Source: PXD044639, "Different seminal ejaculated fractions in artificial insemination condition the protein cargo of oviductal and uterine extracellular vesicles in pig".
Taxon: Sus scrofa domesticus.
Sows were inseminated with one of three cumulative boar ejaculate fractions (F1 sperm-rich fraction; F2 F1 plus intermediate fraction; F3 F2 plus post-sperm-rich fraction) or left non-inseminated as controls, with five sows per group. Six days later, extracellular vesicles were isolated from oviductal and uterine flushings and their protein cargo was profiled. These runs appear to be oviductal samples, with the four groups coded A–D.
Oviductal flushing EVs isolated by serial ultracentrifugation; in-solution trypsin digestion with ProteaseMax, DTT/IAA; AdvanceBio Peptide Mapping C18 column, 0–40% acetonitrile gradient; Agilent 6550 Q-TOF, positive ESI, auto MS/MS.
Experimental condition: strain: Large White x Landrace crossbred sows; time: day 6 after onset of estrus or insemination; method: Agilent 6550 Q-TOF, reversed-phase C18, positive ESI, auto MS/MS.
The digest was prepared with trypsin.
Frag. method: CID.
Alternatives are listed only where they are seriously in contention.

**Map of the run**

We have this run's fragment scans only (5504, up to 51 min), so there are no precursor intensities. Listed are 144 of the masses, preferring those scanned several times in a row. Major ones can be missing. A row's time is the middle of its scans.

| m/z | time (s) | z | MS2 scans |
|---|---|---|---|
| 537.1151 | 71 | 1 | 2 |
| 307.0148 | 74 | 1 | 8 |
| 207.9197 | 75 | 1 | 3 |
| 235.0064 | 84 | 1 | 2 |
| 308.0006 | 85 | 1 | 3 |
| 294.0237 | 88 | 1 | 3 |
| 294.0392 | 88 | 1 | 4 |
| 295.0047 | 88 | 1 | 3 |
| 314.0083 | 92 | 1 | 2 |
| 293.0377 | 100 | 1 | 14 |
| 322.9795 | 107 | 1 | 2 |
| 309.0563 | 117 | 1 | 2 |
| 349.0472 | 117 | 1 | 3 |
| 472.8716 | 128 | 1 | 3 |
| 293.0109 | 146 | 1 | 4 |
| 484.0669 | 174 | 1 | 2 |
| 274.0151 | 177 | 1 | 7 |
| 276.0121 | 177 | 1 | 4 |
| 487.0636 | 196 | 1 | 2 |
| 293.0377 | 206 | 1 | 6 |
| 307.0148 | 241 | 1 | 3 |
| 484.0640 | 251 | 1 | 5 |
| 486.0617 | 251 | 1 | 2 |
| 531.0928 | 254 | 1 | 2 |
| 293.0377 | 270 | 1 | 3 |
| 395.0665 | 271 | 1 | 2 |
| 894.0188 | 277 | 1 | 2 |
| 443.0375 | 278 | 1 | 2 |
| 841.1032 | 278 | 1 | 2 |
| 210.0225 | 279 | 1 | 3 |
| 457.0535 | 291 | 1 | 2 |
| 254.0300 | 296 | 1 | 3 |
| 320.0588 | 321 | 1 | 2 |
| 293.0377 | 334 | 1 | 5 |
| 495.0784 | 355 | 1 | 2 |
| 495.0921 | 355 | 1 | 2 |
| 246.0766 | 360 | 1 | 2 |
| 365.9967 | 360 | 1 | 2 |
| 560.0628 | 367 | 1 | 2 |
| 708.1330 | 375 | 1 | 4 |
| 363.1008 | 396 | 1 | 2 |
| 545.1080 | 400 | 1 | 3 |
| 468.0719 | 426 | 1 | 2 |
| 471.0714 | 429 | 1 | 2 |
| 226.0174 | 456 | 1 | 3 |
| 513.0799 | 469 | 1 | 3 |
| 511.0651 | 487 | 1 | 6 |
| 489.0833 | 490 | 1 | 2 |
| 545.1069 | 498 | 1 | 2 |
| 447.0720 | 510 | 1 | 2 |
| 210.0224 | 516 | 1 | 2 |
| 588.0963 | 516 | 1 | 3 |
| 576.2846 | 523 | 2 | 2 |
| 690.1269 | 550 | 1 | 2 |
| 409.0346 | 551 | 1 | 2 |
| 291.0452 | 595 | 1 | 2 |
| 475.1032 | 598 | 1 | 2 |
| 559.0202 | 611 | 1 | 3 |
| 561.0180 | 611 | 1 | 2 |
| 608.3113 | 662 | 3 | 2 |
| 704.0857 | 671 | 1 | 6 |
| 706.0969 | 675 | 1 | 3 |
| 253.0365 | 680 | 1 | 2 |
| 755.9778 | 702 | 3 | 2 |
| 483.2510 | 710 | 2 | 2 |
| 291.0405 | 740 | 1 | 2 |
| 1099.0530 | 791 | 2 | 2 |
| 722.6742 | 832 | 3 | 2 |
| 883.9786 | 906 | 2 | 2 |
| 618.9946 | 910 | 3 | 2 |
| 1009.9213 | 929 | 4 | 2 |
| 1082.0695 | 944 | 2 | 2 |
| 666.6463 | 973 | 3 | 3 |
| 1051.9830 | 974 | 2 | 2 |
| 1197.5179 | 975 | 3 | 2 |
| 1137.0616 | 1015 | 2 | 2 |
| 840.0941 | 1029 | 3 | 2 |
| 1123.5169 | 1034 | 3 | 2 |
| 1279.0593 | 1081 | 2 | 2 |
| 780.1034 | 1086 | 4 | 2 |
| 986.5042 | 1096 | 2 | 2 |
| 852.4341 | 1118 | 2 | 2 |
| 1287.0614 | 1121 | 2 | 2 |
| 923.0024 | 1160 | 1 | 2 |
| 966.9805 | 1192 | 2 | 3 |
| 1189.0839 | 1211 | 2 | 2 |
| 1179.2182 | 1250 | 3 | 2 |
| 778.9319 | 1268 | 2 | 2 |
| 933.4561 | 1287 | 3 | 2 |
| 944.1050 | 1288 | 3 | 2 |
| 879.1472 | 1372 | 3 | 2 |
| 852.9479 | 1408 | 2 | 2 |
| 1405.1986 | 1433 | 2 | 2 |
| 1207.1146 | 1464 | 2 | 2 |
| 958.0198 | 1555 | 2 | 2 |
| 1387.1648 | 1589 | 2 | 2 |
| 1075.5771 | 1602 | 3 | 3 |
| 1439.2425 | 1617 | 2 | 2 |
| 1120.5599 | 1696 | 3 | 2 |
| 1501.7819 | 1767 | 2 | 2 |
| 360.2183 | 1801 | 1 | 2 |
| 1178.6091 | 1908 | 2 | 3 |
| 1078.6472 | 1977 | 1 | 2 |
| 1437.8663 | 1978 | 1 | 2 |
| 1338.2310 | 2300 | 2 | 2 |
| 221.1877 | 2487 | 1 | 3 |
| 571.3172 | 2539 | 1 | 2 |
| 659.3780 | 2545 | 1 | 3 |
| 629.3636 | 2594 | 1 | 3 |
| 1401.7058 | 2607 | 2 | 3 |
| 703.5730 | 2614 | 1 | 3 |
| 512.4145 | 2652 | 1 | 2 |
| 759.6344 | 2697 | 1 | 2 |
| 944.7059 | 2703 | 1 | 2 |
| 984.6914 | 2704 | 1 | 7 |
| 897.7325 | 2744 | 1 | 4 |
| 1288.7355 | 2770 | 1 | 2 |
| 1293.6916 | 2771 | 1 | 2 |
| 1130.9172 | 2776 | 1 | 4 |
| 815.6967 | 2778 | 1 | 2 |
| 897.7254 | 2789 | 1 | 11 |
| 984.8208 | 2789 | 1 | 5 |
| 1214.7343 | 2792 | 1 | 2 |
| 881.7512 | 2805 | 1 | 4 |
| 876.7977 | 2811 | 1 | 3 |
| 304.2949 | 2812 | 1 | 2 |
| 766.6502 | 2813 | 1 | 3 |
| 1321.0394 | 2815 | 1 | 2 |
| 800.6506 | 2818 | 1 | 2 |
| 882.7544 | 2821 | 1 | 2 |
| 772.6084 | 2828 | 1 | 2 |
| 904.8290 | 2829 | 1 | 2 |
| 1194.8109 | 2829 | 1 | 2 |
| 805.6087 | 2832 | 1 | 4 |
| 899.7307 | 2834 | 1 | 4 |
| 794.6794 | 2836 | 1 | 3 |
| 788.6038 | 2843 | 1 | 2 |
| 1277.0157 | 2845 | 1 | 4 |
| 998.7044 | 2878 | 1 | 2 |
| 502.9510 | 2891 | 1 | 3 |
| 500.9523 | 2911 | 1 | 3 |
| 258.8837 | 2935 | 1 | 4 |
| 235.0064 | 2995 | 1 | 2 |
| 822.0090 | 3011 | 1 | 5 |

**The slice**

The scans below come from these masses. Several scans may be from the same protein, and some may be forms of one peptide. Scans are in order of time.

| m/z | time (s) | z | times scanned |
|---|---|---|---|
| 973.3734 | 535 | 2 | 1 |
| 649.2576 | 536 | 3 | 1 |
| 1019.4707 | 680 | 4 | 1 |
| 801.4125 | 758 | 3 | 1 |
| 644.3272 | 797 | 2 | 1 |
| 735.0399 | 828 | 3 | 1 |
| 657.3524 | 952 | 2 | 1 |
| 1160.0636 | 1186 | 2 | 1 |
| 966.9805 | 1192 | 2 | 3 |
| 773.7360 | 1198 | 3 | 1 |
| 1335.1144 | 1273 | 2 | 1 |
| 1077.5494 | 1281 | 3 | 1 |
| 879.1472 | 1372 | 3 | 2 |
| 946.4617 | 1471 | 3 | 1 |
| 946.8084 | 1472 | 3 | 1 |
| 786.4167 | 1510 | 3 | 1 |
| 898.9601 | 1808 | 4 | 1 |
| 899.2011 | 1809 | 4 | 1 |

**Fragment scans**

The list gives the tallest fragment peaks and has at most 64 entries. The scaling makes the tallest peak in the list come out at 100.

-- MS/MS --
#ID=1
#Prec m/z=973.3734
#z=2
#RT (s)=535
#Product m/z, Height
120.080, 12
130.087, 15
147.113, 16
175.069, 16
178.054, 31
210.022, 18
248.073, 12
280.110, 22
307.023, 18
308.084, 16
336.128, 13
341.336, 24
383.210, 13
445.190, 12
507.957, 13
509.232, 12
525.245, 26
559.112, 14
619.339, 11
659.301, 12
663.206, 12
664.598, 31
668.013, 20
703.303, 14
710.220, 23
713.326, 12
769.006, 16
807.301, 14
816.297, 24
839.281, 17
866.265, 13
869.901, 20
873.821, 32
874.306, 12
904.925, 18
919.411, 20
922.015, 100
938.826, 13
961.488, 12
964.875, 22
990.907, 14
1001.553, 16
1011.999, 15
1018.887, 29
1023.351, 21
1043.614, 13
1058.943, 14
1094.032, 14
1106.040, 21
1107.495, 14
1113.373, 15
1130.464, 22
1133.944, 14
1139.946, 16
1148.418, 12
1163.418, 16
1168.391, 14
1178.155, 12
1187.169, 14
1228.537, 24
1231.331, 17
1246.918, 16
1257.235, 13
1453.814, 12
What each peak is:
mz,ion
147.113,y1 +K
525.245,y4 +AC[Carbamidomethyl]F
713.326,y6 +ST
445.190,b4
130.087,y1-NH3
807.301,y13-NH3^2+
964.875,p-NH3^2+
120.080,immonium F
Likeliest peptide: SLDEC[Carbamidomethyl]C[Carbamidomethyl]HSEDSTAC[Carbamidomethyl]FK
Confidence: 90%

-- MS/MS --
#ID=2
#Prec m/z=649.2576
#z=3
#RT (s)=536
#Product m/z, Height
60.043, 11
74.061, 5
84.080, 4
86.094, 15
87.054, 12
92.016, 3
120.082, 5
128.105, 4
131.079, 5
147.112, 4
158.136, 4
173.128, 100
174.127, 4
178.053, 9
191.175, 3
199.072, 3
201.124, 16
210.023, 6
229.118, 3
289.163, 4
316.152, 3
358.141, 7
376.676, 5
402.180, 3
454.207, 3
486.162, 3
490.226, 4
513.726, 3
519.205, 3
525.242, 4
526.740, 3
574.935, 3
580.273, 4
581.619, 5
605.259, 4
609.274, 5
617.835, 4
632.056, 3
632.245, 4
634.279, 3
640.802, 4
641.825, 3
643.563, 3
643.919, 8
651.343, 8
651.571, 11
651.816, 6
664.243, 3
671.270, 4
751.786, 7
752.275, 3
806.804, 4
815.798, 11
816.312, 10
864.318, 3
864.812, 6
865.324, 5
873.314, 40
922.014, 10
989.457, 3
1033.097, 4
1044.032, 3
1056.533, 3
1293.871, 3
What each peak is:
mz,ion
147.112,y1 +K
74.061,y1^2+
454.207,y3 +C[Carbamidomethyl]F
525.242,y4 +A
671.270,y11^2+
815.798,y13^2+ +EC[Carbamidomethyl]
873.314,y14^2+ +D
201.124,b2 +SL
316.152,b3 +D
609.274,y5-NH3
806.804,y13-H2O^2+
864.318,y14-H2O^2+
864.812,y14-NH3^2+
486.162,b8-H2O^2+
173.128,a2
643.563,p-NH3^3+
229.118,internal LD
84.080,immonium K-NH3
86.094,immonium L/I
120.082,immonium F
Likeliest peptide: SLDEC[Carbamidomethyl]C[Carbamidomethyl]HSEDSTAC[Carbamidomethyl]FK
Confidence: 90%

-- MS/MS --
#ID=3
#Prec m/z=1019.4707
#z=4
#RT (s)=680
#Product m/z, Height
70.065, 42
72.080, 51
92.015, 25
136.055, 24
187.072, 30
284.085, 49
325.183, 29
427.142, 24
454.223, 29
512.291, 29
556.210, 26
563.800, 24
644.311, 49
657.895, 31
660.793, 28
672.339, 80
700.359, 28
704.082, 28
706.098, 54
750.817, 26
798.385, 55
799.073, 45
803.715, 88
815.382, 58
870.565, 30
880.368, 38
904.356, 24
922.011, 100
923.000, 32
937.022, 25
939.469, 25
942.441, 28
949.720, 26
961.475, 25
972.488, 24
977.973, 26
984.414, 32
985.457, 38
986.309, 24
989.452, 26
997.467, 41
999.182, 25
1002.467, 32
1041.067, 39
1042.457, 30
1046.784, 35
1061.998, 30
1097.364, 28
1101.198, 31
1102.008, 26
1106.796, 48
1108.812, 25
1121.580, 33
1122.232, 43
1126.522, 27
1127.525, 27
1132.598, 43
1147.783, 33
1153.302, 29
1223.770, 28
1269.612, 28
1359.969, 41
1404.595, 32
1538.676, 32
What each peak is:
mz,ion
644.311,y6
972.488,y9 +SLK
672.339,y13^2+
942.441,y19^2+
977.973,y20^2+ +A
700.359,b7
997.467,b10 +PAE
1126.522,b11 +E
1538.676,b15
1269.612,y12-NH3
70.065,immonium P
72.080,immonium V
1127.525,b11 isotope
Likeliest peptide: VAGESQKPAEEPEGEEPNLEAGPEAADGKDASLKN[Deamidated]GAPER
Confidence: 50%

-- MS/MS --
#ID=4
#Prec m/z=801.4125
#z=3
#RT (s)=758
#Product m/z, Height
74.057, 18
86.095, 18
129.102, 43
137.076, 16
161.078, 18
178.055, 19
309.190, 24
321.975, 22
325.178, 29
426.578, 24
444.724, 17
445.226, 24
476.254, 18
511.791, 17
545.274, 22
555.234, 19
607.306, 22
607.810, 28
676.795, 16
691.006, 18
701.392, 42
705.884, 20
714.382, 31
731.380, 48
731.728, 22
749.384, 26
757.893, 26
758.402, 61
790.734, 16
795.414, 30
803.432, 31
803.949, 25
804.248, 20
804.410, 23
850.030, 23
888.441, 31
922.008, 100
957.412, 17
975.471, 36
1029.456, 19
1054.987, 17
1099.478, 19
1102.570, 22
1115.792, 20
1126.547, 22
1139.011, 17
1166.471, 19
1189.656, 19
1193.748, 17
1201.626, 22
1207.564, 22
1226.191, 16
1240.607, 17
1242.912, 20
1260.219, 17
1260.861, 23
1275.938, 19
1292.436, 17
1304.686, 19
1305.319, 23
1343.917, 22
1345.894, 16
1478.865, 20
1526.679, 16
What each peak is:
mz,ion
888.441,y8
444.724,y8^2+
975.471,y9 +S
476.254,b9^2+
714.382,b13^2+
757.893,b14^2+ +S
749.384,b14-NH3^2+
795.414,p-H2O^3+
86.095,immonium L/I
Likeliest peptide: AKGPSREPQVYTLSPSAEELSR
Confidence: 60%

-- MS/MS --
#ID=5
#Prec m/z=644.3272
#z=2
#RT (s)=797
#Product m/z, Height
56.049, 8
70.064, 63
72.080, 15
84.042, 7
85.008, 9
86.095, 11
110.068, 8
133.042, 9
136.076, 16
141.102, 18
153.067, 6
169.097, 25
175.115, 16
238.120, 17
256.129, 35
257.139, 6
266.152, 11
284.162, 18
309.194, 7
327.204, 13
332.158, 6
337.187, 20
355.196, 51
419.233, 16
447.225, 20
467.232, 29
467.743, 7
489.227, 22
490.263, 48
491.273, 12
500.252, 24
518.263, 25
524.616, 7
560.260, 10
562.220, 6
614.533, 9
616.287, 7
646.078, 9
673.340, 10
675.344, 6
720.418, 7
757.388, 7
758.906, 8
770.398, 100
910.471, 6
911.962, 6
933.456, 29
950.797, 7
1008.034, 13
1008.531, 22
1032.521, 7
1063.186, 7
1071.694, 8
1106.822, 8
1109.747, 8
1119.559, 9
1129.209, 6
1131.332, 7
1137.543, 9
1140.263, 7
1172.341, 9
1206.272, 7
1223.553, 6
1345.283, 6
What each peak is:
mz,ion
489.227,y4
560.260,y5 +A
673.340,y6 +L
770.398,y7 +P
933.456,y8 +Y
467.232,y8^2+
1032.521,y9 +V
1119.559,y10 +S
169.097,b2 +AP
256.129,b3 +S
355.196,b4 +V
518.263,b5 +Y
238.120,b3-H2O
337.187,b4-H2O
500.252,b5-H2O
141.102,a2
327.204,a4
490.263,a5
266.152,internal PSV-H2O
284.162,internal PSV
447.225,internal PSVY
70.064,immonium P
72.080,immonium V
86.095,immonium L/I
133.042,immonium C(cam)
136.076,immonium Y
Likeliest peptide: APSVYPLAPC[Carbamidomethyl]GR
Confidence: 99%

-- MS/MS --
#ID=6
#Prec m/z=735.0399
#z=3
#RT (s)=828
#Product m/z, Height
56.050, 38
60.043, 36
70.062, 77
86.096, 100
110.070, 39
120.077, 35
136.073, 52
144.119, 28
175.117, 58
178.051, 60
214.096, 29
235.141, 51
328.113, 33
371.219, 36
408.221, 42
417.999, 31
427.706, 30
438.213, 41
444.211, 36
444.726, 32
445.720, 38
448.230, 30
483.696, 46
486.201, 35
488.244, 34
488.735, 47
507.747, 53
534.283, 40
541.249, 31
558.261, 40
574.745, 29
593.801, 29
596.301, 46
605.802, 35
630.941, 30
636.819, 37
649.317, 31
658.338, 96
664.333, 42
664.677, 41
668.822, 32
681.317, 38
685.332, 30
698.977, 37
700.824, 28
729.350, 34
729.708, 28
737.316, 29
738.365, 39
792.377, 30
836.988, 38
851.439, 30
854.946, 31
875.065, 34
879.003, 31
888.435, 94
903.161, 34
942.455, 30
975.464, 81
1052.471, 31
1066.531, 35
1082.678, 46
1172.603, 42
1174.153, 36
What each peak is:
mz,ion
175.117,y1 +R
888.435,y8
444.726,y8^2+
975.464,y9 +S
488.244,y9^2+
851.439,b8
507.747,b9^2+ +Y
658.338,b12^2+ +TLS
729.350,p-NH3^3+
60.043,immonium S
70.062,immonium P
86.096,immonium L/I
136.073,immonium Y
Likeliest peptide: GPSREPQVYTLSPSAEELSR
Confidence: 90%

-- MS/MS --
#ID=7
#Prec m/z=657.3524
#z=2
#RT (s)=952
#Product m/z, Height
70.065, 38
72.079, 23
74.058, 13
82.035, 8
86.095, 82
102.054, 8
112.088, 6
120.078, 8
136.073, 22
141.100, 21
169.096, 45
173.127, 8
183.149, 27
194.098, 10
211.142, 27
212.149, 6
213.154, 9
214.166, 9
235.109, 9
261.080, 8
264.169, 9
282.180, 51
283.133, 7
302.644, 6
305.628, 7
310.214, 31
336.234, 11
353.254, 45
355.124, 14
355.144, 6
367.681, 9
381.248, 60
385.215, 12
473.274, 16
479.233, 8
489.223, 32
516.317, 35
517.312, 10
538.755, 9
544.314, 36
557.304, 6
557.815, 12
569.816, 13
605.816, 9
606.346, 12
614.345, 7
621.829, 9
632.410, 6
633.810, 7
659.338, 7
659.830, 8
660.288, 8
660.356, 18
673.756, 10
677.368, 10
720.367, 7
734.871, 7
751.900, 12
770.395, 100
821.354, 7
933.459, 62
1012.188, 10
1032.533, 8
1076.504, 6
What each peak is:
mz,ion
489.223,y4
770.395,y7 +PLA
933.459,y8 +Y
1032.533,y9 +V
621.829,y11^2+ +PL
169.096,b2 +AP
282.180,b3 +L
381.248,b4 +V
544.314,b5 +Y
264.169,b3-H2O
141.100,a2
353.254,a4
516.317,a5
183.149,internal PL-CO
211.142,internal PL
310.214,internal PLV
473.274,internal PLVY
70.065,immonium P
72.079,immonium V
86.095,immonium L/I
136.073,immonium Y
Likeliest peptide: APLVYPLAPC[Carbamidomethyl]GR
Confidence: 99%

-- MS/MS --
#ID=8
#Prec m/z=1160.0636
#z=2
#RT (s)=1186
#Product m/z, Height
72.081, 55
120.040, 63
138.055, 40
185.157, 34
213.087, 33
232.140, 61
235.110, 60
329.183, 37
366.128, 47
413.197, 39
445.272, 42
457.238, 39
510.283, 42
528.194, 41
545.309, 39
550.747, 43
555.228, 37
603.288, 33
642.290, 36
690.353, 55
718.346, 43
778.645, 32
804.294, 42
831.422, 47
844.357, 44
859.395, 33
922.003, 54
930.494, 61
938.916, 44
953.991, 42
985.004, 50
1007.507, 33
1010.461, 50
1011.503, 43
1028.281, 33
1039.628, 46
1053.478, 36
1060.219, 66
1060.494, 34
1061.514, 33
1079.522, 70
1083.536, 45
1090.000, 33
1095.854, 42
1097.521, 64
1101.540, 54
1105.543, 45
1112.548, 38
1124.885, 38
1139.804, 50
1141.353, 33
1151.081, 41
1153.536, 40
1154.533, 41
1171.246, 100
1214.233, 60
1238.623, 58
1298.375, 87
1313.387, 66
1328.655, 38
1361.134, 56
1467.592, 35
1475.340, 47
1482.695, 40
What each peak is:
mz,ion
510.283,y4
603.288,y10^2+
953.991,y17^2+
1011.503,y18^2+ +D
413.197,b4
718.346,b7 +PHA
831.422,b8 +I
930.494,b9 +V
690.353,a7
1151.081,p-H2O^2+
72.081,immonium V
Likeliest peptide: TPVDPHAIVPSNTDFAFSLYK
Confidence: 90%

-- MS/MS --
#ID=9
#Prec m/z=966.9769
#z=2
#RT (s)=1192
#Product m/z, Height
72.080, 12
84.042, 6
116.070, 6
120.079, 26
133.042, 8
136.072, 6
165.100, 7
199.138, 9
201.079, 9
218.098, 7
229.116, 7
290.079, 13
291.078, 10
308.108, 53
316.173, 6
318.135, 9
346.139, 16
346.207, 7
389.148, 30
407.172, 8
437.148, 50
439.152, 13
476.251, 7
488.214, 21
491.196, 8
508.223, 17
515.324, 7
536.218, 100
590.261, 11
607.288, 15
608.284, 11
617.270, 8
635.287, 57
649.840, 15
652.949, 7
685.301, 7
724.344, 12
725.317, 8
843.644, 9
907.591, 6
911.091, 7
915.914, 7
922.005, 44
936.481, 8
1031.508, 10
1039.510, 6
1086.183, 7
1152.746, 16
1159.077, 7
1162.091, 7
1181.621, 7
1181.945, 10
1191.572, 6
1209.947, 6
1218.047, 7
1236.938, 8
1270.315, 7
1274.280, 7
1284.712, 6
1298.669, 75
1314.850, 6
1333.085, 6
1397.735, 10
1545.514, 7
What each peak is:
mz,ion
515.324,y4
1031.508,y9
1298.669,y12 +PGL
649.840,y12^2+
1397.735,y13 +V
308.108,b2 +FC[Carbamidomethyl]
437.148,b3 +E
536.218,b4 +V
635.287,b5 +V
617.270,b5-H2O
508.223,a4
607.288,a5
229.116,internal EV
290.079,internal C[Carbamidomethyl]E
389.148,internal C[Carbamidomethyl]EV
488.214,internal C[Carbamidomethyl]EVV
72.080,immonium V
120.079,immonium F
133.042,immonium C(cam)
Likeliest peptide: FC[Carbamidomethyl]EVVPGLNDTADNLLR
Confidence: 90%

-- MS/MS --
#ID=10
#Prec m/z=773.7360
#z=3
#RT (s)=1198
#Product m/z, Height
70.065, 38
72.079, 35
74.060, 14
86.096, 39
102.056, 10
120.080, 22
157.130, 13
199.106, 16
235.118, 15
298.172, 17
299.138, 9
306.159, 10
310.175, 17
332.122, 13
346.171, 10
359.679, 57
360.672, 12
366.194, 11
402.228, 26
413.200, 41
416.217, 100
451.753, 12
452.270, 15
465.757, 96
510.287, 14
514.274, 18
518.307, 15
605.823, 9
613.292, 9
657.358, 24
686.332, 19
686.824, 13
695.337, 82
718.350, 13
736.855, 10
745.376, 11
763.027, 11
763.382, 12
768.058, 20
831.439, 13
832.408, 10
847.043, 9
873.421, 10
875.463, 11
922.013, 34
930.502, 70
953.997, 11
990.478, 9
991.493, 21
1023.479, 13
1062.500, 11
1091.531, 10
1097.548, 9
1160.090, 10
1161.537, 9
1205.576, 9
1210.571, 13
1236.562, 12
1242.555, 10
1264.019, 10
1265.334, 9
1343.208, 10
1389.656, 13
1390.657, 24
The same neutral mass as scan 8, in a different charge state and at about the same time. Recurring here: that scan's b4, b7, b8, b9, y4 and y17^2+.
What each peak is:
mz,ion
74.060,y1^2+ +K
310.175,y2 +Y
510.287,y4 +SL
657.358,y5 +F
875.463,y7 +FA
990.478,y8 +D
1091.531,y9 +T
1205.576,y10 +N
1389.656,y12 +PS
695.337,y12^2+
953.997,y17^2+
199.106,b2 +TP
298.172,b3 +V
413.200,b4 +D
718.350,b7 +PHA
359.679,b7^2+
831.439,b8 +I
416.217,b8^2+
930.502,b9 +V
465.757,b9^2+
514.274,b10^2+ +P
686.332,y12-H2O^2+
686.824,y12-NH3^2+
605.823,b12-H2O^2+
768.058,p-NH3^3+
235.118,internal PH
518.307,internal PHAIV
70.065,immonium P
72.079,immonium V
86.096,immonium L/I
120.080,immonium F
Likeliest peptide: TPVDPHAIVPSNTDFAFSLYK
Confidence: 99%

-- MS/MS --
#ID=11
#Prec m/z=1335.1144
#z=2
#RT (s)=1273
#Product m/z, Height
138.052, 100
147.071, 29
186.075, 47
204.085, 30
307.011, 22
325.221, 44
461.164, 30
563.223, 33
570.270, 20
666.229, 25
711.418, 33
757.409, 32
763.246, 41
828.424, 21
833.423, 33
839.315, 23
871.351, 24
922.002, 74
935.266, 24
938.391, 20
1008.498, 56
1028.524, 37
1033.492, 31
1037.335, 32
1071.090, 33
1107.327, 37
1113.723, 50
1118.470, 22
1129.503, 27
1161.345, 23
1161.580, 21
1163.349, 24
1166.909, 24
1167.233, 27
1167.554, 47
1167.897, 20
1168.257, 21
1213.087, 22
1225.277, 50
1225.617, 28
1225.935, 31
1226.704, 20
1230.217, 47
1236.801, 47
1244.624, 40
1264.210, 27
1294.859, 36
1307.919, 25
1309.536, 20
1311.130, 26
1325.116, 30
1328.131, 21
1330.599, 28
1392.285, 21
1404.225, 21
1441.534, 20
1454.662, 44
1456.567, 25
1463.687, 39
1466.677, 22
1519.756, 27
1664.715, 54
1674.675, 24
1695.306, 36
What each peak is:
mz,ion
757.409,y7
461.164,b4
1167.554,y22-NH3^2+
Likeliest peptide: [Acetyl]-M[Oxidation]EAATEFVVESPDVVYSPEAIEAK
Confidence: 45%
Not ruled out: M[Oxidation]EAATEFVVESPDVVYSPEAIEAK[Acetyl], 15%; RSRSNISGWWSSDDNLDGEGGAFR, 10%

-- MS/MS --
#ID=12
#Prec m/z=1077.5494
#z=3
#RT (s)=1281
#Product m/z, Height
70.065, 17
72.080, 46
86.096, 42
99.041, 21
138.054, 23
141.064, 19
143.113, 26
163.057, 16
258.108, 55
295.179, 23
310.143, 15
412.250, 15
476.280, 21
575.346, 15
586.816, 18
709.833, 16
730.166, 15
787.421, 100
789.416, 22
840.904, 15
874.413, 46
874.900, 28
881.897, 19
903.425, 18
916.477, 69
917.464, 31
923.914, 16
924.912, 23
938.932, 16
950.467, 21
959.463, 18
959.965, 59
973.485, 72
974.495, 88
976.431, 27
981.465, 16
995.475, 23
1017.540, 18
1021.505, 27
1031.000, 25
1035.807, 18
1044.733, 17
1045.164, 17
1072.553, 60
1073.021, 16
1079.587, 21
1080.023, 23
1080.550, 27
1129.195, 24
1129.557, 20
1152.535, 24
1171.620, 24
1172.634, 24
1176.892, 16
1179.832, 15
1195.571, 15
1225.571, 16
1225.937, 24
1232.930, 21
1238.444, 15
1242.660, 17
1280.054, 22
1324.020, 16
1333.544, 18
What each peak is:
mz,ion
476.280,y4
575.346,y5 +V
787.421,y7 +PD
916.477,y8 +E
973.485,y9 +G
1072.553,y10 +V
1171.620,y11 +V
1242.660,y12 +A
874.413,b16^2+
959.463,b18^2+ +VA
1080.023,b21^2+ +AAV
1129.557,b22^2+ +V
950.467,b18-H2O^2+
258.108,internal GEA
70.065,immonium P
72.080,immonium V
86.096,immonium L/I
974.495,y9 isotope
Likeliest peptide: ILTVEDHYYEGGLGEAVAAAVVGEPDVTVTR
Confidence: 90%

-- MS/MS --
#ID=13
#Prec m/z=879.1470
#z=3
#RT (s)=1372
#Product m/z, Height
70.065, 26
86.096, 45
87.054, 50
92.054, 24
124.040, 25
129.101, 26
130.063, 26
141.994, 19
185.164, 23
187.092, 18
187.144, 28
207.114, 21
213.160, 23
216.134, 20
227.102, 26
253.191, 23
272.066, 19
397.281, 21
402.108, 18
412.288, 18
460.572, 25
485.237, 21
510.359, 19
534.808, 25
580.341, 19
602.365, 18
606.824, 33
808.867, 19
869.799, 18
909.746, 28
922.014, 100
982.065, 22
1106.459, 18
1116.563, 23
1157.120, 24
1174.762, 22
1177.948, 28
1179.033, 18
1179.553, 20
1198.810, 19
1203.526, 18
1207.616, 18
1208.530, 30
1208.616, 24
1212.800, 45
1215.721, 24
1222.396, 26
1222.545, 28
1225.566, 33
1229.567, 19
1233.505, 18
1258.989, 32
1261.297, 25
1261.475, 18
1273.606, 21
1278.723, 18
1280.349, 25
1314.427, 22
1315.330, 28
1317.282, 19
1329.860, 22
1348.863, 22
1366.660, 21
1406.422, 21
What each peak is:
mz,ion
187.144,y3^2+ +LLK
982.065,y20^2+
216.134,b2 +SK
129.101,y1-H2O
86.096,immonium L/I
Likeliest peptide: SKDDQVTVIGAGVTLHEALAAADLLK
Confidence: 60%

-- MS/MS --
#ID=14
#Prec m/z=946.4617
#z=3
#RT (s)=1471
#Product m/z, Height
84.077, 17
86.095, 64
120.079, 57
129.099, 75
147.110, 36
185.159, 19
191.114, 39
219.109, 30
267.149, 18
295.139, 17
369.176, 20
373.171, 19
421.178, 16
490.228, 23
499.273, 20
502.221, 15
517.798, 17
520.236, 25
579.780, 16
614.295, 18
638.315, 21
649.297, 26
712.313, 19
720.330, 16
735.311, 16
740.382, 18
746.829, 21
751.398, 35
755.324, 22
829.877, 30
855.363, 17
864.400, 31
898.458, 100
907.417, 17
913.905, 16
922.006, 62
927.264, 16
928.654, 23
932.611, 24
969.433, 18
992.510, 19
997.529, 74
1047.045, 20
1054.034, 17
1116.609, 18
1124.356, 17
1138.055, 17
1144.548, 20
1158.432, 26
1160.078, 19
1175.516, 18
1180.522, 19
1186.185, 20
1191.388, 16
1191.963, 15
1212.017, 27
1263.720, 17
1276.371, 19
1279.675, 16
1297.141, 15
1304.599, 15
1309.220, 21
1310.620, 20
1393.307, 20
What each peak is:
mz,ion
147.110,y1 +K
638.315,y5
751.398,y6 +I
898.458,y7 +F
997.529,y8 +V
499.273,y8^2+
219.109,b2 +FA
421.178,b4 +SD
520.236,b5 +V
969.433,b9
864.400,b16^2+
502.221,b5-H2O
649.297,b6-H2O
614.295,b11-NH3^2+
720.330,b13-NH3^2+
191.114,a2
369.176,internal PEAA
373.171,internal ASDV
490.228,internal FIND
86.095,immonium L/I
120.079,immonium F
Likeliest peptide: FASDVFSTNFKDPEAAIVFINDYVK
Confidence: 90%

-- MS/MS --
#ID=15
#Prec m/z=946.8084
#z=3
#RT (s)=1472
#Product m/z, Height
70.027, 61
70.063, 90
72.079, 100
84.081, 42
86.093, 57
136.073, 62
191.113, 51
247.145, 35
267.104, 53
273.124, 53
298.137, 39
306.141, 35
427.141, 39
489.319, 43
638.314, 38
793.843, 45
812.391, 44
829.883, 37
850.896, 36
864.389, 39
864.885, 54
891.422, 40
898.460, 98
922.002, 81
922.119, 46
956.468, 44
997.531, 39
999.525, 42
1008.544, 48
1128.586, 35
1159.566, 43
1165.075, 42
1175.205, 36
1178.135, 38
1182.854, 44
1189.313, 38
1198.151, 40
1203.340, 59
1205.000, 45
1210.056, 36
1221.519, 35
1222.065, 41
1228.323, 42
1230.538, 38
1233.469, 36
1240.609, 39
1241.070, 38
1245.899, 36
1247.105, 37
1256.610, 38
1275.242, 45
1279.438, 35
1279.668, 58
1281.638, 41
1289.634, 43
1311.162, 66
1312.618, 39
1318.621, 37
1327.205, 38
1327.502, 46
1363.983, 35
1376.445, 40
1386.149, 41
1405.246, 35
What each peak is:
mz,ion
638.314,y5
898.460,y7 +FI
997.531,y8 +V
1159.566,y20^2+
306.141,b3 +FAS
864.389,b16^2+
191.113,a2
70.063,immonium P
72.079,immonium V
84.081,immonium K-NH3
86.093,immonium L/I
136.073,immonium Y
864.885,b16^2+ isotope
Likeliest peptide: FASDVFSTNFKDPEAAIVFINDYVK selected as M+1
Confidence: 65%

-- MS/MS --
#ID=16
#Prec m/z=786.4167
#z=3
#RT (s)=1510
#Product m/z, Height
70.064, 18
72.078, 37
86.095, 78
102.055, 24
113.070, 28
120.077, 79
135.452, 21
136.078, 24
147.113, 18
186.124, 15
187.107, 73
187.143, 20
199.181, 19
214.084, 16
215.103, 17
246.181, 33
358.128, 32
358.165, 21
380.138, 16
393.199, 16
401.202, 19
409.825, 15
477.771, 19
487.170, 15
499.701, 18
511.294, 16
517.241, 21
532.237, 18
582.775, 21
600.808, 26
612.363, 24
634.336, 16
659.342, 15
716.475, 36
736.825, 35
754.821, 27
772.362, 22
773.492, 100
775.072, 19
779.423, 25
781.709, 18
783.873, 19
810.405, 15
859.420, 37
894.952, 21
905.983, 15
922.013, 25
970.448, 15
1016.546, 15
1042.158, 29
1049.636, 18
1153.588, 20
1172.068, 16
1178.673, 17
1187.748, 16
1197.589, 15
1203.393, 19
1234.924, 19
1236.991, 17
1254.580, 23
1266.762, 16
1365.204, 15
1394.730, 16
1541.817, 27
What each peak is:
mz,ion
147.113,y1 +K
246.181,y2 +V
716.475,y6
773.492,y7 +G
1049.636,y9 +YL
1178.673,y10 +E
186.124,b2 +GK
783.873,b14-H2O^2+
401.202,internal SVDV
70.064,immonium P
72.078,immonium V
86.095,immonium L/I
102.055,immonium E
136.078,immonium Y
Likeliest peptide: GKETEFSVDVSEYLGPLLFVK
Confidence: 90%

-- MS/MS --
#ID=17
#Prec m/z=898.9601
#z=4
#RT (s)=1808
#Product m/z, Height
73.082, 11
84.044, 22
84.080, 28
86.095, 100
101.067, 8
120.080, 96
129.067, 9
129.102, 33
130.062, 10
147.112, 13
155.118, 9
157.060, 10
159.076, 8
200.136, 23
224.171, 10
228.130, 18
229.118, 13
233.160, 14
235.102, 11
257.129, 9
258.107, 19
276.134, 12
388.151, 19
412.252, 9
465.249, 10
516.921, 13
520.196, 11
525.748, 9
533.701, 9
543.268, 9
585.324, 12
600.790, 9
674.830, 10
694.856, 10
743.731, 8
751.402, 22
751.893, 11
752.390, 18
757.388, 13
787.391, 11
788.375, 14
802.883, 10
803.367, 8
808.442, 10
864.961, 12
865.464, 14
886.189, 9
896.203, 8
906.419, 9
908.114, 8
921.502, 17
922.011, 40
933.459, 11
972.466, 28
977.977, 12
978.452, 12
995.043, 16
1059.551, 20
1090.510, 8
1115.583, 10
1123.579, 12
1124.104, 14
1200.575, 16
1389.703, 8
What each peak is:
mz,ion
147.112,y1 +K
906.419,y7
694.856,y13^2+
751.402,y14^2+ +I
864.961,y16^2+ +NL
921.502,y17^2+ +L
995.043,y18^2+ +F
1059.551,y19^2+ +E
1123.579,y20^2+ +Q
585.324,b5
787.391,b7 +SD
972.466,b9 +GQ
543.268,b10^2+ +L
1200.575,b11 +D
600.790,b11^2+
802.883,b14^2+ +FQE
129.102,y1-H2O
229.118,internal LD
258.107,internal QE
276.134,internal FQ
84.044,immonium E-H2O
84.080,immonium K-NH3
86.095,immonium L/I
120.080,immonium F
865.464,y16^2+ isotope
Likeliest peptide: KLDLDSDGQLDFQEFLNLIGGLAIAC[Carbamidomethyl]HDSFIK
Confidence: 90%

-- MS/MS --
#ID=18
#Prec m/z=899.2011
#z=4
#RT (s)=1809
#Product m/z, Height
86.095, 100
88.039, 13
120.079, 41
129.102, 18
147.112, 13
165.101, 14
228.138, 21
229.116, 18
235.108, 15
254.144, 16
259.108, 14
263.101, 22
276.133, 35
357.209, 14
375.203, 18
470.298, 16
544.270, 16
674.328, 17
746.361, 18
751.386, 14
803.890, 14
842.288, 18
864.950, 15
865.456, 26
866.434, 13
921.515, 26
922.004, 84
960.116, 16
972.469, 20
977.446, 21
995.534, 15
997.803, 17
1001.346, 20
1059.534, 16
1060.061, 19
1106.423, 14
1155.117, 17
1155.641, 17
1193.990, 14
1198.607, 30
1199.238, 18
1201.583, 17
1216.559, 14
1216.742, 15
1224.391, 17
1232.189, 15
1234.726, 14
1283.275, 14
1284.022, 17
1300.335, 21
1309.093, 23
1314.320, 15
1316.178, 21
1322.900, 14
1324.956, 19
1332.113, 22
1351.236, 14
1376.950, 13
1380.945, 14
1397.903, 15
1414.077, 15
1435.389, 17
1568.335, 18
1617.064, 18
Against scan 17, this peptide measures about 0.96 Da heavier. The peaks in common include that scan's b9, y1 and y14^2+. Shifted by that mass, divided by the ion's charge: scan 17's y16^2+ to 865.456, y17^2+ to 922.004, y18^2+ to 995.534.
What each peak is:
mz,ion
147.112,y1 +K
977.446,y8
751.386,y14^2+
865.456,y16^2+ +N[Deamidated]L
922.004,y17^2+ +L
995.534,y18^2+ +F
1060.061,y19^2+ +E
357.209,b3 +KLD
470.298,b4 +L
972.469,b9
674.328,b12^2+ +LDF
129.102,y1-H2O
1198.607,p^3+
86.095,immonium L/I
88.039,immonium D
120.079,immonium F
Likeliest peptide: KLDLDSDGQLDFQEFLN[Deamidated]LIGGLAIAC[Carbamidomethyl]HDSFIK
Confidence: 80%

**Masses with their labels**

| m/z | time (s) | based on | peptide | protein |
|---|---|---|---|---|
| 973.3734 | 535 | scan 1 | SLDEC[Carbamidomethyl]C[Carbamidomethyl]HSEDSTAC[Carbamidomethyl]FK | Vitamin D-binding protein (A0A8D0T3D6) |
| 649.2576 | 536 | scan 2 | SLDEC[Carbamidomethyl]C[Carbamidomethyl]HSEDSTAC[Carbamidomethyl]FK | Vitamin D-binding protein (A0A8D0T3D6) |
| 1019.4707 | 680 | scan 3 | VAGESQKPAEEPEGEEPNLEAGPEAADGKDASLKN[Deamidated]GAPER (uncertain) | CHD9NB, if the peptide is right |
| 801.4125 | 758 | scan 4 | AKGPSREPQVYTLSPSAEELSR (uncertain) | IGHG, if the peptide is right |
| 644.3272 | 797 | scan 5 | APSVYPLAPC[Carbamidomethyl]GR | IGHG |
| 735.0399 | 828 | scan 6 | GPSREPQVYTLSPSAEELSR | IGHG |
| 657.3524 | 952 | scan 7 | APLVYPLAPC[Carbamidomethyl]GR | a variant or close relative of IGHG |
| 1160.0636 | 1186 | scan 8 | TPVDPHAIVPSNTDFAFSLYK | Serpin A3-8 (A0A4X1SFV1) |
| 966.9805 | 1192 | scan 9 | FC[Carbamidomethyl]EVVPGLNDTADNLLR | ISYNA1 |
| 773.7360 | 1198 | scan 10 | TPVDPHAIVPSNTDFAFSLYK | Serpin A3-8 (A0A4X1SFV1) |
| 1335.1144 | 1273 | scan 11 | [Acetyl]-M[Oxidation]EAATEFVVESPDVVYSPEAIEAK (only a guess) | ISYNA1, if the peptide is right |
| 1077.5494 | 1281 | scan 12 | ILTVEDHYYEGGLGEAVAAAVVGEPDVTVTR | TKT |
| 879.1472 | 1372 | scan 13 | SKDDQVTVIGAGVTLHEALAAADLLK (uncertain) | TKT, if the peptide is right |
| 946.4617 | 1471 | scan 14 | FASDVFSTNFKDPEAAIVFINDYVK | Serpin A3-8 (A0A4X1SFV1) |
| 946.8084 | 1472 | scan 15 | FASDVFSTNFKDPEAAIVFINDYVK selected as M+1 (uncertain) | Serpin A3-8 (A0A4X1SFV1), if the peptide is right |
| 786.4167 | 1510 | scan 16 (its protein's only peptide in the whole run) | GKETEFSVDVSEYLGPLLFVK | ALOX15 (rests on one peptide) |
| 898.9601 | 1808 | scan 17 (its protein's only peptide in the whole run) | KLDLDSDGQLDFQEFLNLIGGLAIAC[Carbamidomethyl]HDSFIK | S100A11 (rests on one peptide) |
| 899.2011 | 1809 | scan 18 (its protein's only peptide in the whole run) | KLDLDSDGQLDFQEFLN[Deamidated]LIGGLAIAC[Carbamidomethyl]HDSFIK (uncertain) | S100A11, if the peptide is right (rests on one peptide) |

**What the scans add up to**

- Scans 5, 6 and 7: 3 peptides of IgG heavy chain (IGHG, L8B180) or of its close relatives. Scan 4 may belong here too.
- Scans 8, 10 and 14: 2 peptides of Serpin A3-8 (LOC396685, A0A4X1SFV1). These scans cover residues 45-65 and 164-188 of its 423 residues. Scan 15 may belong here too.